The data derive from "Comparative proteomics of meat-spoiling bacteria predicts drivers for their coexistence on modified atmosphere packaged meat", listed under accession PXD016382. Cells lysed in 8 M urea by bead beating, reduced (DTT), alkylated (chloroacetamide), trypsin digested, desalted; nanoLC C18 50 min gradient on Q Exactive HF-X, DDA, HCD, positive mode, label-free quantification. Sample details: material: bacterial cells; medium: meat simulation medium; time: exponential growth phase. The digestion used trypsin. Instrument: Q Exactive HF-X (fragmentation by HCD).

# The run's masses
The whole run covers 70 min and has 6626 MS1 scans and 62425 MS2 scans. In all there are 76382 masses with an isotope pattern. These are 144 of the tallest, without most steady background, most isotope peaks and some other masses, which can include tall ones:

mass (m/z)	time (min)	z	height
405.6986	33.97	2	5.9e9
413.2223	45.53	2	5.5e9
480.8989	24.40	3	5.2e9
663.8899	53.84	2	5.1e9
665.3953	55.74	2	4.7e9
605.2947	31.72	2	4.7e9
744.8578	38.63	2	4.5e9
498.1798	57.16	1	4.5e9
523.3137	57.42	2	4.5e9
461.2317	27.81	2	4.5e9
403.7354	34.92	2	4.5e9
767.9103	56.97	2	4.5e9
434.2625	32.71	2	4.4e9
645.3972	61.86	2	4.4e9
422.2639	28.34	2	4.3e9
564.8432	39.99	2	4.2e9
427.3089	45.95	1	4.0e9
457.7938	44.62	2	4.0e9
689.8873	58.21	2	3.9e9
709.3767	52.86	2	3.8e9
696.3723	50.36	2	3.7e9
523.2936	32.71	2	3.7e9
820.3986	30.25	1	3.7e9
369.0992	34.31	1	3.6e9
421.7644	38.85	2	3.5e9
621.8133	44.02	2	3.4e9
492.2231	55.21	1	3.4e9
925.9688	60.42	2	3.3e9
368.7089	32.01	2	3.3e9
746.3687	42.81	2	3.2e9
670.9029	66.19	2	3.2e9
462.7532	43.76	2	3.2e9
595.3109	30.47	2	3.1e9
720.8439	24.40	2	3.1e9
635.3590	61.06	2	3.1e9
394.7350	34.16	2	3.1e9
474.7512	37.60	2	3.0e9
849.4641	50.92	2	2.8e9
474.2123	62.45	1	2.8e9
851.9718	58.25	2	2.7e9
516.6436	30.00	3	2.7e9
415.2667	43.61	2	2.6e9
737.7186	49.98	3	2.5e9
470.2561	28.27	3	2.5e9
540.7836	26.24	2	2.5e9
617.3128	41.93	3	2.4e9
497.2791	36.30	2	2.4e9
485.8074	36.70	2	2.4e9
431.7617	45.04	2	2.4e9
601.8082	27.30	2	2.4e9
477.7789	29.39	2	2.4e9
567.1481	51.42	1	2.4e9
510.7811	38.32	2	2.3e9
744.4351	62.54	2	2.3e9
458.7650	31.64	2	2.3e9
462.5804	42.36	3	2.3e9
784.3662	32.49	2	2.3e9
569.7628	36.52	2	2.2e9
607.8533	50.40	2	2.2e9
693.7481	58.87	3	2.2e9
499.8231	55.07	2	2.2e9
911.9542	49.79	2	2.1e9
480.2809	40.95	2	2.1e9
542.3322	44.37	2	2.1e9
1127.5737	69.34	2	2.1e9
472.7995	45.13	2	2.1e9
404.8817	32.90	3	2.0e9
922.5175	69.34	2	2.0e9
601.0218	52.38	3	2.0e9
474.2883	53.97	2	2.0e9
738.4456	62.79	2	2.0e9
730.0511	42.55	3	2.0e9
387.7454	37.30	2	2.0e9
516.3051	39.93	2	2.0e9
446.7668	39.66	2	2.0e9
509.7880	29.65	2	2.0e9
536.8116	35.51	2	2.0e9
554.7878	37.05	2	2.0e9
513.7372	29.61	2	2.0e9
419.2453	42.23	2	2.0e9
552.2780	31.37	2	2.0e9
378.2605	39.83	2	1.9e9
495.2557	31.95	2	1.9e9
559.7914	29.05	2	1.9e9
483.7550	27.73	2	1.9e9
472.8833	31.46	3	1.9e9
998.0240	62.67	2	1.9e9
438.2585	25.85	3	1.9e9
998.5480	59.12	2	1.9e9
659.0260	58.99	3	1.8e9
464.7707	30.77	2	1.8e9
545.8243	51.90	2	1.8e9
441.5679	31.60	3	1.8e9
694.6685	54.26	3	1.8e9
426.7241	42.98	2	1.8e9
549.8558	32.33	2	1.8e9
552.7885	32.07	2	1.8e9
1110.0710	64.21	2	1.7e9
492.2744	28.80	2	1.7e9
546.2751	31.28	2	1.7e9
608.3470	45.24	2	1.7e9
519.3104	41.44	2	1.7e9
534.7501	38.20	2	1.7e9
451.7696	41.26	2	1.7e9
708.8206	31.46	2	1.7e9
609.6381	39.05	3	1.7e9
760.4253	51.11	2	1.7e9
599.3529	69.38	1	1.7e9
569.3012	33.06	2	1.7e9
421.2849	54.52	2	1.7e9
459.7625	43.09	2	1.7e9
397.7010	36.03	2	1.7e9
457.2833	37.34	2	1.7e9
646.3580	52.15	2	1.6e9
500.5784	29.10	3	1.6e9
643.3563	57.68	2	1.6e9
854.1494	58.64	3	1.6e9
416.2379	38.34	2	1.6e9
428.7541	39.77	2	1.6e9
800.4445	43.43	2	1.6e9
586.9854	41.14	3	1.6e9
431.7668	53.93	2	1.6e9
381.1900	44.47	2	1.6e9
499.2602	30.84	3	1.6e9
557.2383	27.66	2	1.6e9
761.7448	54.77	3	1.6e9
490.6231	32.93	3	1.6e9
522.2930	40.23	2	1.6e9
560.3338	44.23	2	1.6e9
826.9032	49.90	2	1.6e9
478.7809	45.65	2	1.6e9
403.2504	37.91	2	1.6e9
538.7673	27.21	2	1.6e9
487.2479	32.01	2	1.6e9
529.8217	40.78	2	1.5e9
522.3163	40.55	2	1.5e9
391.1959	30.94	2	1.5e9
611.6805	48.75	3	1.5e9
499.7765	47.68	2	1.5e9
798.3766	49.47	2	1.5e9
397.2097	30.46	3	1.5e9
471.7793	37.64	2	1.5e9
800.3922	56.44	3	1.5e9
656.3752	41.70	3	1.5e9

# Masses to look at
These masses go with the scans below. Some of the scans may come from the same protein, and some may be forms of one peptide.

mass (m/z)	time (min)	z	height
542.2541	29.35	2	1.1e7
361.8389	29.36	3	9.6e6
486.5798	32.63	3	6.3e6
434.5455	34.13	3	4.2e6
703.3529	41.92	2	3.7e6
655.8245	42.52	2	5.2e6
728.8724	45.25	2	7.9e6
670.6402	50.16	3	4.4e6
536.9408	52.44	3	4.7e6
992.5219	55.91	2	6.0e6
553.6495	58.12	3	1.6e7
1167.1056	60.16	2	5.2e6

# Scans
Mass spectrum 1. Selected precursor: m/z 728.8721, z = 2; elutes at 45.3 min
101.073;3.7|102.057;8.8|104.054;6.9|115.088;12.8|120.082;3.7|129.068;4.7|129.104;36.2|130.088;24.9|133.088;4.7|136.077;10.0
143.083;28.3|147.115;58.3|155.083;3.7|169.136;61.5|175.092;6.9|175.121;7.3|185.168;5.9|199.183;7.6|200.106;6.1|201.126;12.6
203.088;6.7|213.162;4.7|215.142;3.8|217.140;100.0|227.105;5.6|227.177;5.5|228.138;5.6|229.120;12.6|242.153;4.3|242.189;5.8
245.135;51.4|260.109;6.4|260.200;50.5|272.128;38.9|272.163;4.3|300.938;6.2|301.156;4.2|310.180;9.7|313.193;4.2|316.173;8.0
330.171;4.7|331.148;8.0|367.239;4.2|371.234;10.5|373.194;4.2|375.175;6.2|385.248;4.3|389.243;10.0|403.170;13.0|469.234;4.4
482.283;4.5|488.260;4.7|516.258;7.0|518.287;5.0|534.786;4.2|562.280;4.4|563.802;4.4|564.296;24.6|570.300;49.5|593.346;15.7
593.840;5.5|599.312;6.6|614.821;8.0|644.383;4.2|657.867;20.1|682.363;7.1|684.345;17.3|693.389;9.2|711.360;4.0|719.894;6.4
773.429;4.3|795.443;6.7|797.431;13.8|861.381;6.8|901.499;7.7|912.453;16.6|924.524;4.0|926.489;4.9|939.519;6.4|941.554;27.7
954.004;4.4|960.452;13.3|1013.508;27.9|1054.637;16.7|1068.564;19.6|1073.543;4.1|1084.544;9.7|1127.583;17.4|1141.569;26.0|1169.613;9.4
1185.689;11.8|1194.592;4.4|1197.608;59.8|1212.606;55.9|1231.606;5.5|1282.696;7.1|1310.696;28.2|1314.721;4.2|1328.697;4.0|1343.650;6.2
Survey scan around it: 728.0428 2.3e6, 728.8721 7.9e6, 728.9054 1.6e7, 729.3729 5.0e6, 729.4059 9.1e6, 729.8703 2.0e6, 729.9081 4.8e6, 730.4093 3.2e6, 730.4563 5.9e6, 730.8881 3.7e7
Ions assigned: {"y1 +K": 147.115, "y2 +Y": 310.180, "y4 +PY": 570.300, "y5 +N": 684.345, "y6 +L": 797.431, "y7 +D": 912.453, "y8 +T": 1013.508, "y9 +A": 1084.544, "y10 +G": 1141.569, "y11 +A": 1212.606, "y12 +M": 1343.650, "b2 +IM": 245.135, "b3 +A": 316.173, "b4 +G": 373.194, "y1-H2O": 129.104, "y1-NH3": 130.088, "y10-H2O(2+)": 562.280, "y11-H2O": 1194.592, "a2": 217.140, "int AGA": 200.106, "int MAG": 260.109, "int AGAT": 301.156, "int TDL": 330.171, "int MAGA": 331.148, "int LNPY": 488.260, "immonium M": 104.054, "immonium Y": 136.077}
Ranking:
  IMAGATDLNPYYK (confident)
Protein: Helicase-exonuclease AddAB subunit AddB (addB, A0AAW9K0A0)
Likely co-fragmented peptide: AAEMLGRPLEELK (2+, m/z 728.91): b2 143.083, y2 260.200, b3 272.128, y3 389.243, b4 403.170, b5 516.258, y4 518.287, b9 939.519, y8 941.554, y9 1054.637, b10 1068.564, y10 1185.689, b11 1197.608, b12 1310.696, y11 1314.721

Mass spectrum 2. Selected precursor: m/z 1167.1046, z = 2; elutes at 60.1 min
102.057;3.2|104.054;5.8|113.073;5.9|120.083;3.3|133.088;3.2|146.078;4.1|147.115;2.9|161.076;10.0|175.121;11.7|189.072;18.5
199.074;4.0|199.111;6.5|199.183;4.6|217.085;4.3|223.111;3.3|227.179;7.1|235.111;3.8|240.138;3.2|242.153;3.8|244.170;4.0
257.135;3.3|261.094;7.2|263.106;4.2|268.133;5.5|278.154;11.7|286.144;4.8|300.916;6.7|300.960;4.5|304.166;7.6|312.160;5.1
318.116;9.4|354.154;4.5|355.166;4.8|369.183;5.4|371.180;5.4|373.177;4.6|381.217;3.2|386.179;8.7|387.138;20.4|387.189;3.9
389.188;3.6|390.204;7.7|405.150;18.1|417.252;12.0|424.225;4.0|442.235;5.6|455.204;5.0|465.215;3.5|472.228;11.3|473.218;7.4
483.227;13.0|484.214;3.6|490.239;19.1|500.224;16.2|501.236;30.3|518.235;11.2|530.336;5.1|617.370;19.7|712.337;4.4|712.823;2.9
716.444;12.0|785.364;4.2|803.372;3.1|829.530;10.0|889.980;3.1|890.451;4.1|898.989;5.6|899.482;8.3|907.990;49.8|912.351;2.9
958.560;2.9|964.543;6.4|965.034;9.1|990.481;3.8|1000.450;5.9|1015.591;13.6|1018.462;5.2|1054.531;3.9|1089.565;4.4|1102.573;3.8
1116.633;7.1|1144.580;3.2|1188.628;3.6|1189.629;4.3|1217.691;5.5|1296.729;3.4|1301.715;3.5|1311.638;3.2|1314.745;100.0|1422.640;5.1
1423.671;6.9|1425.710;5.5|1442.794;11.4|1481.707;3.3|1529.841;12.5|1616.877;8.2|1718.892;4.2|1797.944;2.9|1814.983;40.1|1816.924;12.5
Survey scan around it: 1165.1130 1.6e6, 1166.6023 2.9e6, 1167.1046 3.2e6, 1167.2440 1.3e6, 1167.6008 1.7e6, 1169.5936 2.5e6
Ions assigned: {"y1 +R": 175.121, "y2 +E": 304.166, "y3 +L": 417.252, "y4 +L": 530.336, "y5 +S": 617.370, "y6 +V": 716.444, "y7 +I": 829.530, "y9 +GE": 1015.591, "y10 +T": 1116.633, "y11 +T": 1217.691, "y12 +P": 1314.745, "y13 +Q": 1442.794, "y14 +S": 1529.841, "y15 +S": 1616.877, "y17 +PT": 1814.983, "y17(2+)": 907.990, "b2 +GM": 189.072, "b3 +E": 318.116, "b4 +S": 405.150, "b5 +L": 518.235, "b8 +PTS": 803.372, "b10 +SQ": 1018.462, "y12-H2O": 1296.729, "y17-NH3": 1797.944, "y17-H2O(2+)": 898.989, "y17-NH3(2+)": 899.482, "b4-H2O": 387.138, "b5-H2O": 500.224, "b8-H2O": 785.364, "b10-H2O": 1000.450, "a2": 161.076, "a5": 490.239, "int ES-H2O": 199.074, "int PT": 199.111, "int LL-CO": 199.183, "int ES": 217.085, "int LL": 227.179, "int ME": 261.094, "int PTS-H2O": 268.133, "int PTS": 286.144, "int PTSS": 373.177, "int PTSSQ": 501.236, "immonium E": 102.057, "immonium M": 104.054}
Ranking:
  GMESLPTSSQPTTGEIVSLLER selected as M+1 (confident)
Protein: DegV family protein (RAK27_08935, A0AAW9JYS1)

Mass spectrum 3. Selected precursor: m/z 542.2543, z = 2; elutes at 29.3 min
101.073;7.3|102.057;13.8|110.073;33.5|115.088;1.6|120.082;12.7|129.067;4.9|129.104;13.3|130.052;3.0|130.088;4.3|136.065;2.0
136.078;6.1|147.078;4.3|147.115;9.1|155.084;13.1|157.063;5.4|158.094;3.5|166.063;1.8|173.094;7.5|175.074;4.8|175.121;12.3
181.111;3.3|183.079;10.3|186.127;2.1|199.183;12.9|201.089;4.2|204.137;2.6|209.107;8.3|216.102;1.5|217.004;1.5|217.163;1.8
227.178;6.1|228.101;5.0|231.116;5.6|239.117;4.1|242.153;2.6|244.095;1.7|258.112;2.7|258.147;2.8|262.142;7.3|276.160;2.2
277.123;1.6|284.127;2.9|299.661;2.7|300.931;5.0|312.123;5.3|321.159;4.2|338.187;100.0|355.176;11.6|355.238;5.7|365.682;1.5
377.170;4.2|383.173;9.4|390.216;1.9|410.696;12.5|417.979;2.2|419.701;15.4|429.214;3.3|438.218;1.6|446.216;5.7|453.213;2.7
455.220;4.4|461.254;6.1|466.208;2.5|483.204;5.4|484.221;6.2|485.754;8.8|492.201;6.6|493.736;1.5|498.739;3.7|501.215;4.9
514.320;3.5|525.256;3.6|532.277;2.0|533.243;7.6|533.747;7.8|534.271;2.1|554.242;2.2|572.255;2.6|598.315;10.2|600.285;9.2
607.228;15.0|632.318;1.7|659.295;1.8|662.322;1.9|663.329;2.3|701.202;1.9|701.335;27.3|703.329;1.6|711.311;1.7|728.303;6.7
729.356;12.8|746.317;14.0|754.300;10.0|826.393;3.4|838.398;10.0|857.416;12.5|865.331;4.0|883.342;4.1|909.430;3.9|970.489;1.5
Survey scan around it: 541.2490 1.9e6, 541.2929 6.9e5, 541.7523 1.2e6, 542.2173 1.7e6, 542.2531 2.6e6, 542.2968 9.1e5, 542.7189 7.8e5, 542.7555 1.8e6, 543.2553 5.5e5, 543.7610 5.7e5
Ions assigned: {"y1 +R": 175.121, "y2 +Y": 338.187, "y3 +D": 453.213, "y4 +F": 600.285, "y5 +T": 701.335, "y6 +H": 838.398, "y6(2+)": 419.701, "y7 +A": 909.430, "y7(2+)": 455.220, "y8(2+) +S": 498.739, "b2 +SS": 175.074, "b4 +AH": 383.173, "b5 +T": 484.221, "b7 +FD": 746.317, "y1-NH3": 158.094, "y2-NH3": 321.159, "y6-H2O(2+)": 410.696, "y7-H2O(2+)": 446.216, "b2-H2O": 157.063, "b3-H2O": 228.101, "b5-H2O": 466.208, "b7-H2O": 728.303, "a2": 147.078, "a4": 355.176, "parent-H2O(2+)": 533.243, "parent-NH3(2+)": 533.747, "int AH-CO": 181.111, "int AH": 209.107, "int HT": 239.117, "int HTFD": 501.215, "immonium H": 110.073, "immonium F": 120.082, "immonium Y": 136.078}
Ranking:
  SSAHTFDYR (confident)
Protein: Helicase-exonuclease AddAB subunit AddB (addB, A0AAW9K0A0)
Likely co-fragmented peptide: ILQMHANTR (2+, m/z 542.30): b2 227.178, b3 355.238, y3 390.216, y4 461.254, y5 598.315, y6 729.356, y7 857.416

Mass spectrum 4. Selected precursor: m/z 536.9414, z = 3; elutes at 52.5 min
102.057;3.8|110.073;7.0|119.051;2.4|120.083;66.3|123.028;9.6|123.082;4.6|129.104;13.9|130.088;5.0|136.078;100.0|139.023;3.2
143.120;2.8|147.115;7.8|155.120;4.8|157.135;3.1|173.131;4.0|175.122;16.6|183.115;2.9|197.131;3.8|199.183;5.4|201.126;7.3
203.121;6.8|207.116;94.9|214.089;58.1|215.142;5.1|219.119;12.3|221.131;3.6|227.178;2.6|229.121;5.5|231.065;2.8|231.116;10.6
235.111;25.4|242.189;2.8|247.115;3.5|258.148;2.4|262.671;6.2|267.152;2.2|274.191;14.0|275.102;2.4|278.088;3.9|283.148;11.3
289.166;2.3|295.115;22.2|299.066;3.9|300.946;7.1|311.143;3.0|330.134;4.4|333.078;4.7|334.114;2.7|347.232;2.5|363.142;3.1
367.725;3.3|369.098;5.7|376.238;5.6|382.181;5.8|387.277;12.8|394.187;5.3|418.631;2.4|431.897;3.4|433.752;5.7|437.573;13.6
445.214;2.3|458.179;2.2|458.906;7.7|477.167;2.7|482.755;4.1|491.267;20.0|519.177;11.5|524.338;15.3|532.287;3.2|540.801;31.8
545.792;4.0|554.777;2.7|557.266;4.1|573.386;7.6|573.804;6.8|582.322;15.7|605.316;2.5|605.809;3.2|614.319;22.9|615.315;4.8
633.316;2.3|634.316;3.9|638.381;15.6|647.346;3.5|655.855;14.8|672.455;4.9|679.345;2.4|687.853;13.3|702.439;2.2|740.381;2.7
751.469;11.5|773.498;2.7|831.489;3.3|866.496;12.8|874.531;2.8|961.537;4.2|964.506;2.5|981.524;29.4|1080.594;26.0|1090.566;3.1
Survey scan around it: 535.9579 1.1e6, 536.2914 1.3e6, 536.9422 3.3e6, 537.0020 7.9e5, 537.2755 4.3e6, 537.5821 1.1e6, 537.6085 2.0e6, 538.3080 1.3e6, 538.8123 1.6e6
Ions assigned: {"y1 +R": 175.122, "y2 +V": 274.191, "y3 +L": 387.277, "y4 +H": 524.338, "y4(2+)": 262.671, "y5 +N": 638.381, "y6 +L": 751.469, "y6(2+)": 376.238, "y7 +D": 866.496, "y7(2+)": 433.752, "y8 +D": 981.524, "y8(2+)": 491.267, "y9 +V": 1080.594, "y9(2+)": 540.801, "y10(2+) +M(ox)": 614.319, "y11(2+) +F": 687.853, "y11(3+)": 458.906, "b2 +AY": 235.111, "b3 +F": 382.181, "y6-NH3(2+)": 367.725, "y8-NH3": 964.506, "y8-NH3(2+)": 482.755, "y9-NH3(2+)": 532.287, "y10-CH4SO(2+)": 582.322, "y10-H2O(2+)": 605.316, "y10-NH3(2+)": 605.809, "y11-CH4SO(2+)": 655.855, "y11-NH3(2+)": 679.345, "a2": 207.116, "int DL-CO": 201.126, "int M(ox)V-CO": 219.119, "int DL": 229.121, "int DD": 231.065, "int M(ox)V": 247.115, "int YF-CO": 283.148, "int FM(ox)": 295.115, "int YF": 311.143, "int VDD": 330.134, "int FM(ox)V": 394.187, "int YFM(ox)": 458.179, "immonium H": 110.073, "immonium F": 120.083, "immonium Y": 136.078}
Ranking:
  AYFM(ox)VDDLNHLVR (confident)
Protein: DegV family protein (RAK27_08935, A0AAW9JYS1)

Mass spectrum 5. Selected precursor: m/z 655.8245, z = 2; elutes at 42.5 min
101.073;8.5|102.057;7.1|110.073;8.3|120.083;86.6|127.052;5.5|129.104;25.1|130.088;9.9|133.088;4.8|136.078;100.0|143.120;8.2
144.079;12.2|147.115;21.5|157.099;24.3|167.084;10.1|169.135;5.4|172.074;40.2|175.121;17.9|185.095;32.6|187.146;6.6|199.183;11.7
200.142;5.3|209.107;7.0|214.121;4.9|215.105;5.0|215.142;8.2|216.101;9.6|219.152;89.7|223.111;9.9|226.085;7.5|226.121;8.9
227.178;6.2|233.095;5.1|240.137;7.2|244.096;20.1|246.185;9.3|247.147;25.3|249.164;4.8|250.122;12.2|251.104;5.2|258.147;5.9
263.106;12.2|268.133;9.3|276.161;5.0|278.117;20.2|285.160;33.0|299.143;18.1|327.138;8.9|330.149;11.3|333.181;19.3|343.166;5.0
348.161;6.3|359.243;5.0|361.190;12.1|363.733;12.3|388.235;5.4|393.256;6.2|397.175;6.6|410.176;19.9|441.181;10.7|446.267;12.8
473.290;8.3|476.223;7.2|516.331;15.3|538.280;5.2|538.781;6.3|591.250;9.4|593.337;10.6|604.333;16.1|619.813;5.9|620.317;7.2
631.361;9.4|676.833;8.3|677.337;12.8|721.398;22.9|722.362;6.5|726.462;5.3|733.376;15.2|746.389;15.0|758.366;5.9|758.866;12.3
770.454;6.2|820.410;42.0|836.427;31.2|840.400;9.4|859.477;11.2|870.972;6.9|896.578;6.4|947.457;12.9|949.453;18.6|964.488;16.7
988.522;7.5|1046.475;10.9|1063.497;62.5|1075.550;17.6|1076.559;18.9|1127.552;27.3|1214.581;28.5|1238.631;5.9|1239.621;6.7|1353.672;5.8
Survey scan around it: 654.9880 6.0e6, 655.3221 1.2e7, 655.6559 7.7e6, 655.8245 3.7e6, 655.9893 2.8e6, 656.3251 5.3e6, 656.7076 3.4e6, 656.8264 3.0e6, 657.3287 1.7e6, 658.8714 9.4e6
Ions assigned: {"y1 +R": 175.121, "y3 +AL": 359.243, "y4 +N": 473.290, "y5 +M": 604.333, "y6 +E": 733.376, "y7 +S": 820.410, "y8 +E": 949.453, "y9 +N": 1063.497, "b2 +FV": 247.147, "b3 +N": 361.190, "y9-NH3": 1046.475, "a2": 219.152, "int VNE": 343.166, "immonium E": 102.057, "immonium F": 120.083}
Ranking:
  FVNESEMNALR selected as M+1 (confident)
Protein: Helicase-exonuclease AddAB subunit AddB (addB, A0AAW9K0A0)

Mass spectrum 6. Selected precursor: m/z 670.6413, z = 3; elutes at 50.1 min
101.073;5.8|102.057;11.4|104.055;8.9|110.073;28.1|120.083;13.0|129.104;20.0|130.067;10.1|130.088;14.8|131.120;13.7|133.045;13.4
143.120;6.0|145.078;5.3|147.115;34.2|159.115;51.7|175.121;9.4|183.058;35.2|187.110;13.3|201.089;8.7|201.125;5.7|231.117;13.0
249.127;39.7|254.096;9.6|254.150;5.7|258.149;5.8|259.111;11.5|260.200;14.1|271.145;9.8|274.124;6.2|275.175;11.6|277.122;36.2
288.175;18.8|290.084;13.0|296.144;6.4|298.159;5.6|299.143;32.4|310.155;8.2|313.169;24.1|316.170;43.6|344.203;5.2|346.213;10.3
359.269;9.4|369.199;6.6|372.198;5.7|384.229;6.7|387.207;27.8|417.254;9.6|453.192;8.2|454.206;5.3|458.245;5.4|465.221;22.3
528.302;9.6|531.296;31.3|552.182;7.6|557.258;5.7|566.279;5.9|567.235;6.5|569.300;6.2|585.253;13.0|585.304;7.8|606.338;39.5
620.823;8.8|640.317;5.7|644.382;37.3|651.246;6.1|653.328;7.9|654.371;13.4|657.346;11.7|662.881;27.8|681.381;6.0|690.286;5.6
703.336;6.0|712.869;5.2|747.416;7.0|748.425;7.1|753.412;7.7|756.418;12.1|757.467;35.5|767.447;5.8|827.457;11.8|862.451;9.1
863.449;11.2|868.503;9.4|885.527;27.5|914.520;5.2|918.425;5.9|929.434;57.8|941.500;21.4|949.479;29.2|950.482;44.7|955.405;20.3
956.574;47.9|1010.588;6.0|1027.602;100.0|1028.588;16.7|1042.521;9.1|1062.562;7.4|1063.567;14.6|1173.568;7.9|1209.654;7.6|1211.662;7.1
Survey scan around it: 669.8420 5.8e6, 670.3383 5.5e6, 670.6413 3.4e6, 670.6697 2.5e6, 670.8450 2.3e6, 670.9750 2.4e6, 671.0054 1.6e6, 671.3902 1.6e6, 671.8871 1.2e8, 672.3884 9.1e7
Ions assigned: {"y1 +R": 175.121, "y5": 703.336, "y7 +PE": 929.434, "y7(2+)": 465.221, "y8 +L": 1042.521, "y9 +M": 1173.568, "b2 +SV": 187.110, "a2": 159.115, "immonium E": 102.057, "immonium M": 104.055, "immonium H": 110.073, "immonium F": 120.083, "immonium C(cam)": 133.045}
Ranking:
  SVC(cam)EFDVMLPENNYHR (probable)
Protein: Helicase-exonuclease AddAB subunit AddB (addB, A0AAW9K0A0)
Likely co-fragmented peptide: TAHGSMPSEGINAVEHMLK (3+, m/z 670.33): y1 147.115, y2 260.200, b3 310.155, y4 528.302, b6 585.253, y5 657.346, y6 756.418, y7 827.457, y8 941.500, b10 955.405

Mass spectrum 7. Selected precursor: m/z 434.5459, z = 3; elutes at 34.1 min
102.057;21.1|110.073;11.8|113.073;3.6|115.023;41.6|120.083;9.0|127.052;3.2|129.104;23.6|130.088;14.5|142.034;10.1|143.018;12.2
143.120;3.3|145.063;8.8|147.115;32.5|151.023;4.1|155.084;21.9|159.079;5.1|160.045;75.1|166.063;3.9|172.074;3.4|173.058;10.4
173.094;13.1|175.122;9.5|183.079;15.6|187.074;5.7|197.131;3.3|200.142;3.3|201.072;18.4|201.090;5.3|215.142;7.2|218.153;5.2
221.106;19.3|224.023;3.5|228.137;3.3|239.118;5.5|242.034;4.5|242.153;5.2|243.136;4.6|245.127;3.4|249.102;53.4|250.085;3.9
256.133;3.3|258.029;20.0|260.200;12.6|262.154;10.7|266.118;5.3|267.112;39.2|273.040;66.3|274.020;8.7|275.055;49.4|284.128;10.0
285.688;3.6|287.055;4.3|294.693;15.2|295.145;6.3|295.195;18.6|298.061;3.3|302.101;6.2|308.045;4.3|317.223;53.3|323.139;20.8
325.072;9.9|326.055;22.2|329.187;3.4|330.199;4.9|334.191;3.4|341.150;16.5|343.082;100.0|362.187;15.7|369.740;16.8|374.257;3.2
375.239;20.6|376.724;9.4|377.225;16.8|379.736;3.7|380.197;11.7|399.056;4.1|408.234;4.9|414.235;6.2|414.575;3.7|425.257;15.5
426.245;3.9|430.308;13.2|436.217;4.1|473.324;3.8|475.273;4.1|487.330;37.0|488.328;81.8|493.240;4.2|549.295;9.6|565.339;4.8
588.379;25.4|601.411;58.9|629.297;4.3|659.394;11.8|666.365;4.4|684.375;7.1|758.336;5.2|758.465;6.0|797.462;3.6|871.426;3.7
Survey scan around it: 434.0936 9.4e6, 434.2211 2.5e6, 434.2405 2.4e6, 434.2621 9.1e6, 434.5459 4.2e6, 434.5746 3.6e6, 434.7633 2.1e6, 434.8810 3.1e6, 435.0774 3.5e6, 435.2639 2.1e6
Ions assigned: {"y1 +K": 147.115, "y5": 629.297, "y6 +E": 758.336, "y7 +L": 871.426, "y7(2+)": 436.217, "b2 +IE": 243.136, "y1-H2O": 129.104, "y1-NH3": 130.088, "a2": 215.142, "immonium E": 102.057, "immonium H": 110.073}
Ranking:
  IEGMLEEDTHK (probable)
Protein: DegV family protein (RAK27_08935, A0AAW9JYS1)
Likely co-fragmented peptide: EHILLSR (2+, m/z 434.26): y1 175.122, y2 262.154, b2 267.112, y3 375.239, b3 380.197, y4 488.328, y5 601.411

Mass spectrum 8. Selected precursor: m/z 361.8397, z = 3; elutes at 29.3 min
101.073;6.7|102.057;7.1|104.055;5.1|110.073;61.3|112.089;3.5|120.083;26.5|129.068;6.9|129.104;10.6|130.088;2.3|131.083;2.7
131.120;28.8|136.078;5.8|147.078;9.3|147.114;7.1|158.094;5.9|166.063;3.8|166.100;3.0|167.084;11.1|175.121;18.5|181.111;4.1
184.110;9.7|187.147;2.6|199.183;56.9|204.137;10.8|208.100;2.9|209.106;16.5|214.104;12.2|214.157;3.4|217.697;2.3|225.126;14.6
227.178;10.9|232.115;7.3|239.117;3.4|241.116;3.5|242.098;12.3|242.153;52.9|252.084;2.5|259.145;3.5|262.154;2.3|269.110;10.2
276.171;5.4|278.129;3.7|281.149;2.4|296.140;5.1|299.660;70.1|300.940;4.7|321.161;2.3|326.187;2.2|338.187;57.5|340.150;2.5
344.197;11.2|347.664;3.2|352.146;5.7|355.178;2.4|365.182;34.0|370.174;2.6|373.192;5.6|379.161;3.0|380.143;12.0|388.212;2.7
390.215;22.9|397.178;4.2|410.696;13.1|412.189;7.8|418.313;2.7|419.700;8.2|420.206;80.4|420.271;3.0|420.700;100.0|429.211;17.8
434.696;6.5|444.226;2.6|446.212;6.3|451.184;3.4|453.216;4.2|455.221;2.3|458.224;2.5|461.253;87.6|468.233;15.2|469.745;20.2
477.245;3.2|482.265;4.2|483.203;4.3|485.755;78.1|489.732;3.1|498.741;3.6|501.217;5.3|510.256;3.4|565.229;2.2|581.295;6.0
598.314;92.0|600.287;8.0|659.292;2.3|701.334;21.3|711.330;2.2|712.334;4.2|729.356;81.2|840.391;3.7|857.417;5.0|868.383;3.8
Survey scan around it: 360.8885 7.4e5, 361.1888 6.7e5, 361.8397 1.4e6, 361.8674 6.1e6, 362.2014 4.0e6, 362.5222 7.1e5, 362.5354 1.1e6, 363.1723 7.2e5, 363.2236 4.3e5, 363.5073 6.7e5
Same neutral mass as scan 3, in a different charge state and at about the same time. Recurring here: scan 3's y1, y2, y3, y4, y5, y6(2+), y7(2+) and y8(2+).
Ions assigned: {"y1 +R": 175.121, "y2 +Y": 338.187, "y3 +D": 453.216, "y4 +F": 600.287, "y5 +T": 701.334, "y6(2+) +H": 419.700, "y7(2+) +A": 455.221, "y8(2+) +S": 498.741, "y1-NH3": 158.094, "y2-NH3": 321.161, "y6-H2O(2+)": 410.696, "y7-H2O(2+)": 446.212, "y8-H2O(2+)": 489.732, "a2": 147.078, "immonium H": 110.073, "immonium R-NH3": 112.089, "immonium F": 120.083, "immonium Y": 136.078}
Ranking:
  SSAHTFDYR (confident)
Protein: Helicase-exonuclease AddAB subunit AddB (addB, A0AAW9K0A0)
Likely co-fragmented peptide: ILQMHANTR (3+, m/z 361.87): b2 227.178, y2 276.171, y3 390.215, y4 461.253, y5 598.314, y6 729.356, y7 857.417

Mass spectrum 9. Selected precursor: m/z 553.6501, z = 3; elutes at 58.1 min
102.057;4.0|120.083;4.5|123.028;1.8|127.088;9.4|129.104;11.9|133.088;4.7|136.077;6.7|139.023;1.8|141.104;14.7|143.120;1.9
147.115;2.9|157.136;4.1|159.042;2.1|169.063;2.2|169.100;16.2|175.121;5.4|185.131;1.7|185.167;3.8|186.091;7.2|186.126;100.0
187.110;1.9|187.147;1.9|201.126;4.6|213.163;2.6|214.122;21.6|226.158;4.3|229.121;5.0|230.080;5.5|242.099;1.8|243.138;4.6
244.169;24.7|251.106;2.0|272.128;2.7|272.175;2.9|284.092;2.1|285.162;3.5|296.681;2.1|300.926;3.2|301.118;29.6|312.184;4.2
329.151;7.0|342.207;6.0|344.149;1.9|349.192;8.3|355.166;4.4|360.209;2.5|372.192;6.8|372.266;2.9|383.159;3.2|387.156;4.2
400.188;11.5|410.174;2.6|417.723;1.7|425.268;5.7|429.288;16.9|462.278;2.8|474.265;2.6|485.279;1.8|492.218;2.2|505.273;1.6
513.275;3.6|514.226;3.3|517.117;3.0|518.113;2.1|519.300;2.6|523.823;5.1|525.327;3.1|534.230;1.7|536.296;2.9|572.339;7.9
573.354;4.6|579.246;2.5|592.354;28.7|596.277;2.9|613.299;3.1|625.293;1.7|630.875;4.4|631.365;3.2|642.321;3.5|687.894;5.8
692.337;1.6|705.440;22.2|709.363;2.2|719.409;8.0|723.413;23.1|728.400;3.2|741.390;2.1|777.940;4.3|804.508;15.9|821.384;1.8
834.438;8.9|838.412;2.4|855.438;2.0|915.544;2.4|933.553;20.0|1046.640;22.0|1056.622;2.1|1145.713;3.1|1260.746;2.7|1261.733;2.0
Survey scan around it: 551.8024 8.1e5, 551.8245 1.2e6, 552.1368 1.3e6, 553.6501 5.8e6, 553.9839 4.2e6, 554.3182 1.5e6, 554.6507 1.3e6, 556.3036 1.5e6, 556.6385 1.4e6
Ions assigned: {"y1 +K": 147.115, "y2 +P": 244.169, "y3 +K": 372.266, "y4 +G": 429.288, "y5 +Y": 592.354, "y5(2+)": 296.681, "y6 +L": 705.440, "y7 +V": 804.508, "y8 +E": 933.553, "y9 +L": 1046.640, "y9(2+)": 523.823, "y10 +V": 1145.713, "y10(2+)": 573.354, "y11 +D": 1260.746, "y11(2+)": 630.875, "y12(2+) +N": 687.894, "y13(2+) +A": 723.413, "b2 +NV": 214.122, "b3 +A": 285.162, "b6 +NDV": 613.299, "b8 +LE": 855.438, "y1-H2O": 129.104, "y2-H2O": 226.158, "y8-H2O": 915.544, "b6-NH3": 596.277, "b7-NH3": 709.363, "b8-NH3": 838.412, "a2": 186.126, "int VL-CO": 185.167, "int AN": 186.091, "int EV-CO": 201.126, "int VL": 213.163, "int EV": 229.121, "int ND": 230.080, "int LE": 243.138, "int AND": 301.118, "int NDV": 329.151, "int VLE": 342.207, "int YGK": 349.192, "int VAND": 400.188, "int LYGK": 462.278, "int EVLY": 505.273, "immonium E": 102.057, "immonium Y": 136.077}
Ranking:
  NVANDVLEVLYGKPK (confident)
Protein: Helicase-exonuclease AddAB subunit AddB (addB, A0AAW9K0A0)

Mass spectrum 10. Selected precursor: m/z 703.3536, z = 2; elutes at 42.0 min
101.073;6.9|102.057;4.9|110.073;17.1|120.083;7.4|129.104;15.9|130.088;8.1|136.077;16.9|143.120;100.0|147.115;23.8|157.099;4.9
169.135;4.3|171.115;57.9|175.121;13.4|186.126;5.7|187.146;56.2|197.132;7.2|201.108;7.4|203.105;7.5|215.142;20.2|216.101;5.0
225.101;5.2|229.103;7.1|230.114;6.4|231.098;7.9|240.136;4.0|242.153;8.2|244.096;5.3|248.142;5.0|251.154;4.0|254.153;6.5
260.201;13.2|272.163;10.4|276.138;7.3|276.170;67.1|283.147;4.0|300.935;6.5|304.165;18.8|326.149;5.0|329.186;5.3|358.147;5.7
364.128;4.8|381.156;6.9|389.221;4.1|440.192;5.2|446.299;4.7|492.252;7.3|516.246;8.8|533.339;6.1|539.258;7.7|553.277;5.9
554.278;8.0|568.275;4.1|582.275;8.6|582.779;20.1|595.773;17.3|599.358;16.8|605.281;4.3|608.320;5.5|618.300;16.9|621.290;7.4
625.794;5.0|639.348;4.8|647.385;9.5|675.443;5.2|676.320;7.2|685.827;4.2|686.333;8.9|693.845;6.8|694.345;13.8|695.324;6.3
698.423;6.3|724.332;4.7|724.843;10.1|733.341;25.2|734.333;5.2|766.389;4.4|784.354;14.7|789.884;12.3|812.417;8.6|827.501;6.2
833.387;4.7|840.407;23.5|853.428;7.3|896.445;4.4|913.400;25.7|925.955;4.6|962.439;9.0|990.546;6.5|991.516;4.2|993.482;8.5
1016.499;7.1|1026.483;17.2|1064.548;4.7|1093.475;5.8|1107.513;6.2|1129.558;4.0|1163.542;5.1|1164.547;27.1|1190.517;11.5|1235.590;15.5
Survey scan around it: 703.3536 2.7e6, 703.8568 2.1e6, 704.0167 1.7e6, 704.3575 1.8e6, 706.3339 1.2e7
Ions assigned: {"y1 +R": 175.121, "y2 +E": 304.165, "y4 +PD": 516.246, "y6 +HL": 766.389, "y7 +S": 853.428, "y8 +Y": 1016.499, "y9 +I": 1129.558, "b2 +QF": 276.138, "b3 +I": 389.221, "a1": 101.073, "a2": 248.142, "parent-H2O(2+)": 693.845, "parent-NH3(2+)": 694.345, "immonium E": 102.057, "immonium H": 110.073, "immonium F": 120.083, "immonium Y": 136.077}
Ranking:
  QFIYSHLPDER selected as M+1 (possible)
Protein: YcxB-like protein domain-containing protein (RAK27_15795, A0AAW9JZN6), if the peptide is right

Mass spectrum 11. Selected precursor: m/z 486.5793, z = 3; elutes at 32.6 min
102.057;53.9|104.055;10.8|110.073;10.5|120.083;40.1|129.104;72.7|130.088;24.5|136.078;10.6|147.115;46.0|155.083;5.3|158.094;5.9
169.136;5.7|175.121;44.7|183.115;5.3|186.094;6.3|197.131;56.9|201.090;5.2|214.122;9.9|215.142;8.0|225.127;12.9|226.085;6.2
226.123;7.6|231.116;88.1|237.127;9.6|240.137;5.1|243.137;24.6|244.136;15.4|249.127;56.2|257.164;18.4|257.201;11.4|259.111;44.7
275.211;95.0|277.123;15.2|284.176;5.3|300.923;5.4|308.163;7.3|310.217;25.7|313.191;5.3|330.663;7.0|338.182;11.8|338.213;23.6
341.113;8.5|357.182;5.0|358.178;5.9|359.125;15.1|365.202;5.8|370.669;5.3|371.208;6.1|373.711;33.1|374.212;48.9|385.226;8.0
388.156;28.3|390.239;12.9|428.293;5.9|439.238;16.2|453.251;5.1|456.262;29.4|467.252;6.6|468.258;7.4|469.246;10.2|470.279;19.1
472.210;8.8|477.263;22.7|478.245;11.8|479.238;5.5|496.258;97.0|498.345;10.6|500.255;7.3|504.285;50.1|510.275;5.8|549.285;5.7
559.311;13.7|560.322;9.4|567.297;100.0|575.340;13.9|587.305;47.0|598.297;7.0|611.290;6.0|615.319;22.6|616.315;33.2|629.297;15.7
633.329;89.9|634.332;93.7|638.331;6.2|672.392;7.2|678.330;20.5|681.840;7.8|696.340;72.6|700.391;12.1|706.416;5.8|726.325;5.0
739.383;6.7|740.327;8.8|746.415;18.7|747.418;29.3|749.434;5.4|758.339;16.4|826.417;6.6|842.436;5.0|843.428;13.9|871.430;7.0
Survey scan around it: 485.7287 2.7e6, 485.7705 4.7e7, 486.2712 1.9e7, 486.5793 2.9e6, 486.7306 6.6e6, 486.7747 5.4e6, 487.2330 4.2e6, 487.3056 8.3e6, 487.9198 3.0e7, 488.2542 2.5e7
Against scan 7, this peptide measures about 156.10 Da heavier. Shared peaks include that scan's y1, y5, y6 and y7.
Ions assigned: {"y1 +K": 147.115, "y2 +H": 284.176, "y3 +T": 385.226, "y4 +D": 500.255, "y5 +E": 629.297, "y6 +E": 758.339, "y7 +L": 871.430, "b4": 456.262, "b5 +M": 587.305, "b6 +L": 700.391, "y1-H2O": 129.104, "y1-NH3": 130.088, "y5-H2O": 611.290, "y6-H2O": 740.327, "y6-H2O(2+)": 370.669, "b4-NH3": 439.238, "a5": 559.311, "a6": 672.392, "immonium E": 102.057, "immonium M": 104.055, "immonium H": 110.073}
Ranking:
  RIEGMLEEDTHK (probable)
Protein: DegV family protein (RAK27_08935, A0AAW9JYS1)

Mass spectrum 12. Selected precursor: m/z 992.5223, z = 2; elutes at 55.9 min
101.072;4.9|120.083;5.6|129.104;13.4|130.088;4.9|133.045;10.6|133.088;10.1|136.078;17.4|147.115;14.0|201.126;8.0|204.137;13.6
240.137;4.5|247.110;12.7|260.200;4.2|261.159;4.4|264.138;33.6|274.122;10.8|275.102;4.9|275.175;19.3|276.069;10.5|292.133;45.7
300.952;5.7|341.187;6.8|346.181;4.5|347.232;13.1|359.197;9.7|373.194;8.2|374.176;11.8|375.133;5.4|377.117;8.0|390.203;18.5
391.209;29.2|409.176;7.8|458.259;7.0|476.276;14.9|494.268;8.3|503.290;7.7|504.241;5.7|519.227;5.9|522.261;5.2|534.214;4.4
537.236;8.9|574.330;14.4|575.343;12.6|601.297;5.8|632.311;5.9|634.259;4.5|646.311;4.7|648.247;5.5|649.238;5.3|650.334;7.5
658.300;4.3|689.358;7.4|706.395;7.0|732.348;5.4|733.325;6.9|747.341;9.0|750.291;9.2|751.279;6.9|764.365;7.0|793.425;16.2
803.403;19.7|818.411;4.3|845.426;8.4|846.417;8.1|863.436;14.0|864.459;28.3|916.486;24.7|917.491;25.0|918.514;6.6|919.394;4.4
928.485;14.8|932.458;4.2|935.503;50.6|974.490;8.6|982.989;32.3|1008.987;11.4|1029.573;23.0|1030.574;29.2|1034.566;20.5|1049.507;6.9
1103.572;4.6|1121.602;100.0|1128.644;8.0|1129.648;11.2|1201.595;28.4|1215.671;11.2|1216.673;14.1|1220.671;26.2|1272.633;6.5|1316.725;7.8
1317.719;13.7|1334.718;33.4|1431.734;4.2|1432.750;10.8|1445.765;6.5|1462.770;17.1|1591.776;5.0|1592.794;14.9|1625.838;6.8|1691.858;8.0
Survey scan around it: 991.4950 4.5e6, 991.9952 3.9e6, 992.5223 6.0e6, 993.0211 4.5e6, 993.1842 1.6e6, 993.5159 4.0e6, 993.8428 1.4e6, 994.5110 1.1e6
Ions assigned: {"y1 +K": 147.115, "y2 +I": 260.200, "y3 +S": 347.232, "y4 +E": 476.276, "y5 +V": 575.343, "y6 +M": 706.395, "y7 +S": 793.425, "y8 +A": 864.459, "y9 +A": 935.503, "y10 +V": 1034.566, "y11 +S": 1121.602, "y12 +V": 1220.671, "y13 +N": 1334.718, "y14 +Q": 1462.770, "y15 +Y": 1625.838, "b2 +IS": 201.126, "b4 +GT": 359.197, "b5 +Y": 522.261, "b7 +QN": 764.365, "b8 +V": 863.436, "y1-H2O": 129.104, "y1-NH3": 130.088, "y4-H2O": 458.259, "y6-NH3": 689.358, "y9-H2O": 917.491, "y14-NH3": 1445.765, "b3-H2O": 240.137, "b4-H2O": 341.187, "b6-H2O": 632.311, "b7-NH3": 747.341, "b8-H2O": 845.426, "b8-NH3": 846.417, "b9-H2O": 932.458, "a5": 494.268, "int YQ-CO": 264.138, "int YQ": 292.133, "int SGTY": 409.176, "immonium Q": 101.072, "immonium Y": 136.078}
Ranking:
  ISGTYQNVSVAASMVESIK (confident)
Protein: DegV family protein (RAK27_08935, A0AAW9JYS1)

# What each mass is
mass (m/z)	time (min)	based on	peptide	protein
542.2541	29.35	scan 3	SSAHTFDYR	addB
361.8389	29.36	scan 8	SSAHTFDYR	addB
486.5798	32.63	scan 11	RIEGMLEEDTHK	DegV family protein (A0AAW9JYS1)
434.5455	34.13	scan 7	IEGMLEEDTHK	DegV family protein (A0AAW9JYS1)
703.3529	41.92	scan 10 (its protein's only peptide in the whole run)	QFIYSHLPDER selected as M+1 (uncertain)	YcxB-like protein domain-containing protein (A0AAW9JZN6), if the peptide is right (rests on one peptide)
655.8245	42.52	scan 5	FVNESEMNALR selected as M+1	addB
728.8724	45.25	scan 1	IMAGATDLNPYYK	addB
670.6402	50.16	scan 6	SVC(cam)EFDVMLPENNYHR	addB
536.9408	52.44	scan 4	AYFM(ox)VDDLNHLVR	DegV family protein (A0AAW9JYS1)
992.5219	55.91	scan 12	ISGTYQNVSVAASMVESIK	DegV family protein (A0AAW9JYS1)
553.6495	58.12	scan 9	NVANDVLEVLYGKPK	addB
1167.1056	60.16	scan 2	GMESLPTSSQPTTGEIVSLLER selected as M+1	DegV family protein (A0AAW9JYS1)

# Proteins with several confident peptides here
- Scans 1, 3, 5, 6, 8 and 9: 5 peptides of Helicase-exonuclease AddAB subunit AddB (addB, A0AAW9K0A0). These scans cover residues 896-910, 1005-1013, 1120-1130, 1144-1156 and 1170-1185 of its 1206 residues.
- Scans 2, 4, 7, 11 and 12: 5 peptides of DegV family protein (RAK27_08935, A0AAW9JYS1). These scans cover residues 54-75, 92-110, 156-168 and 211-222 of its 288 residues.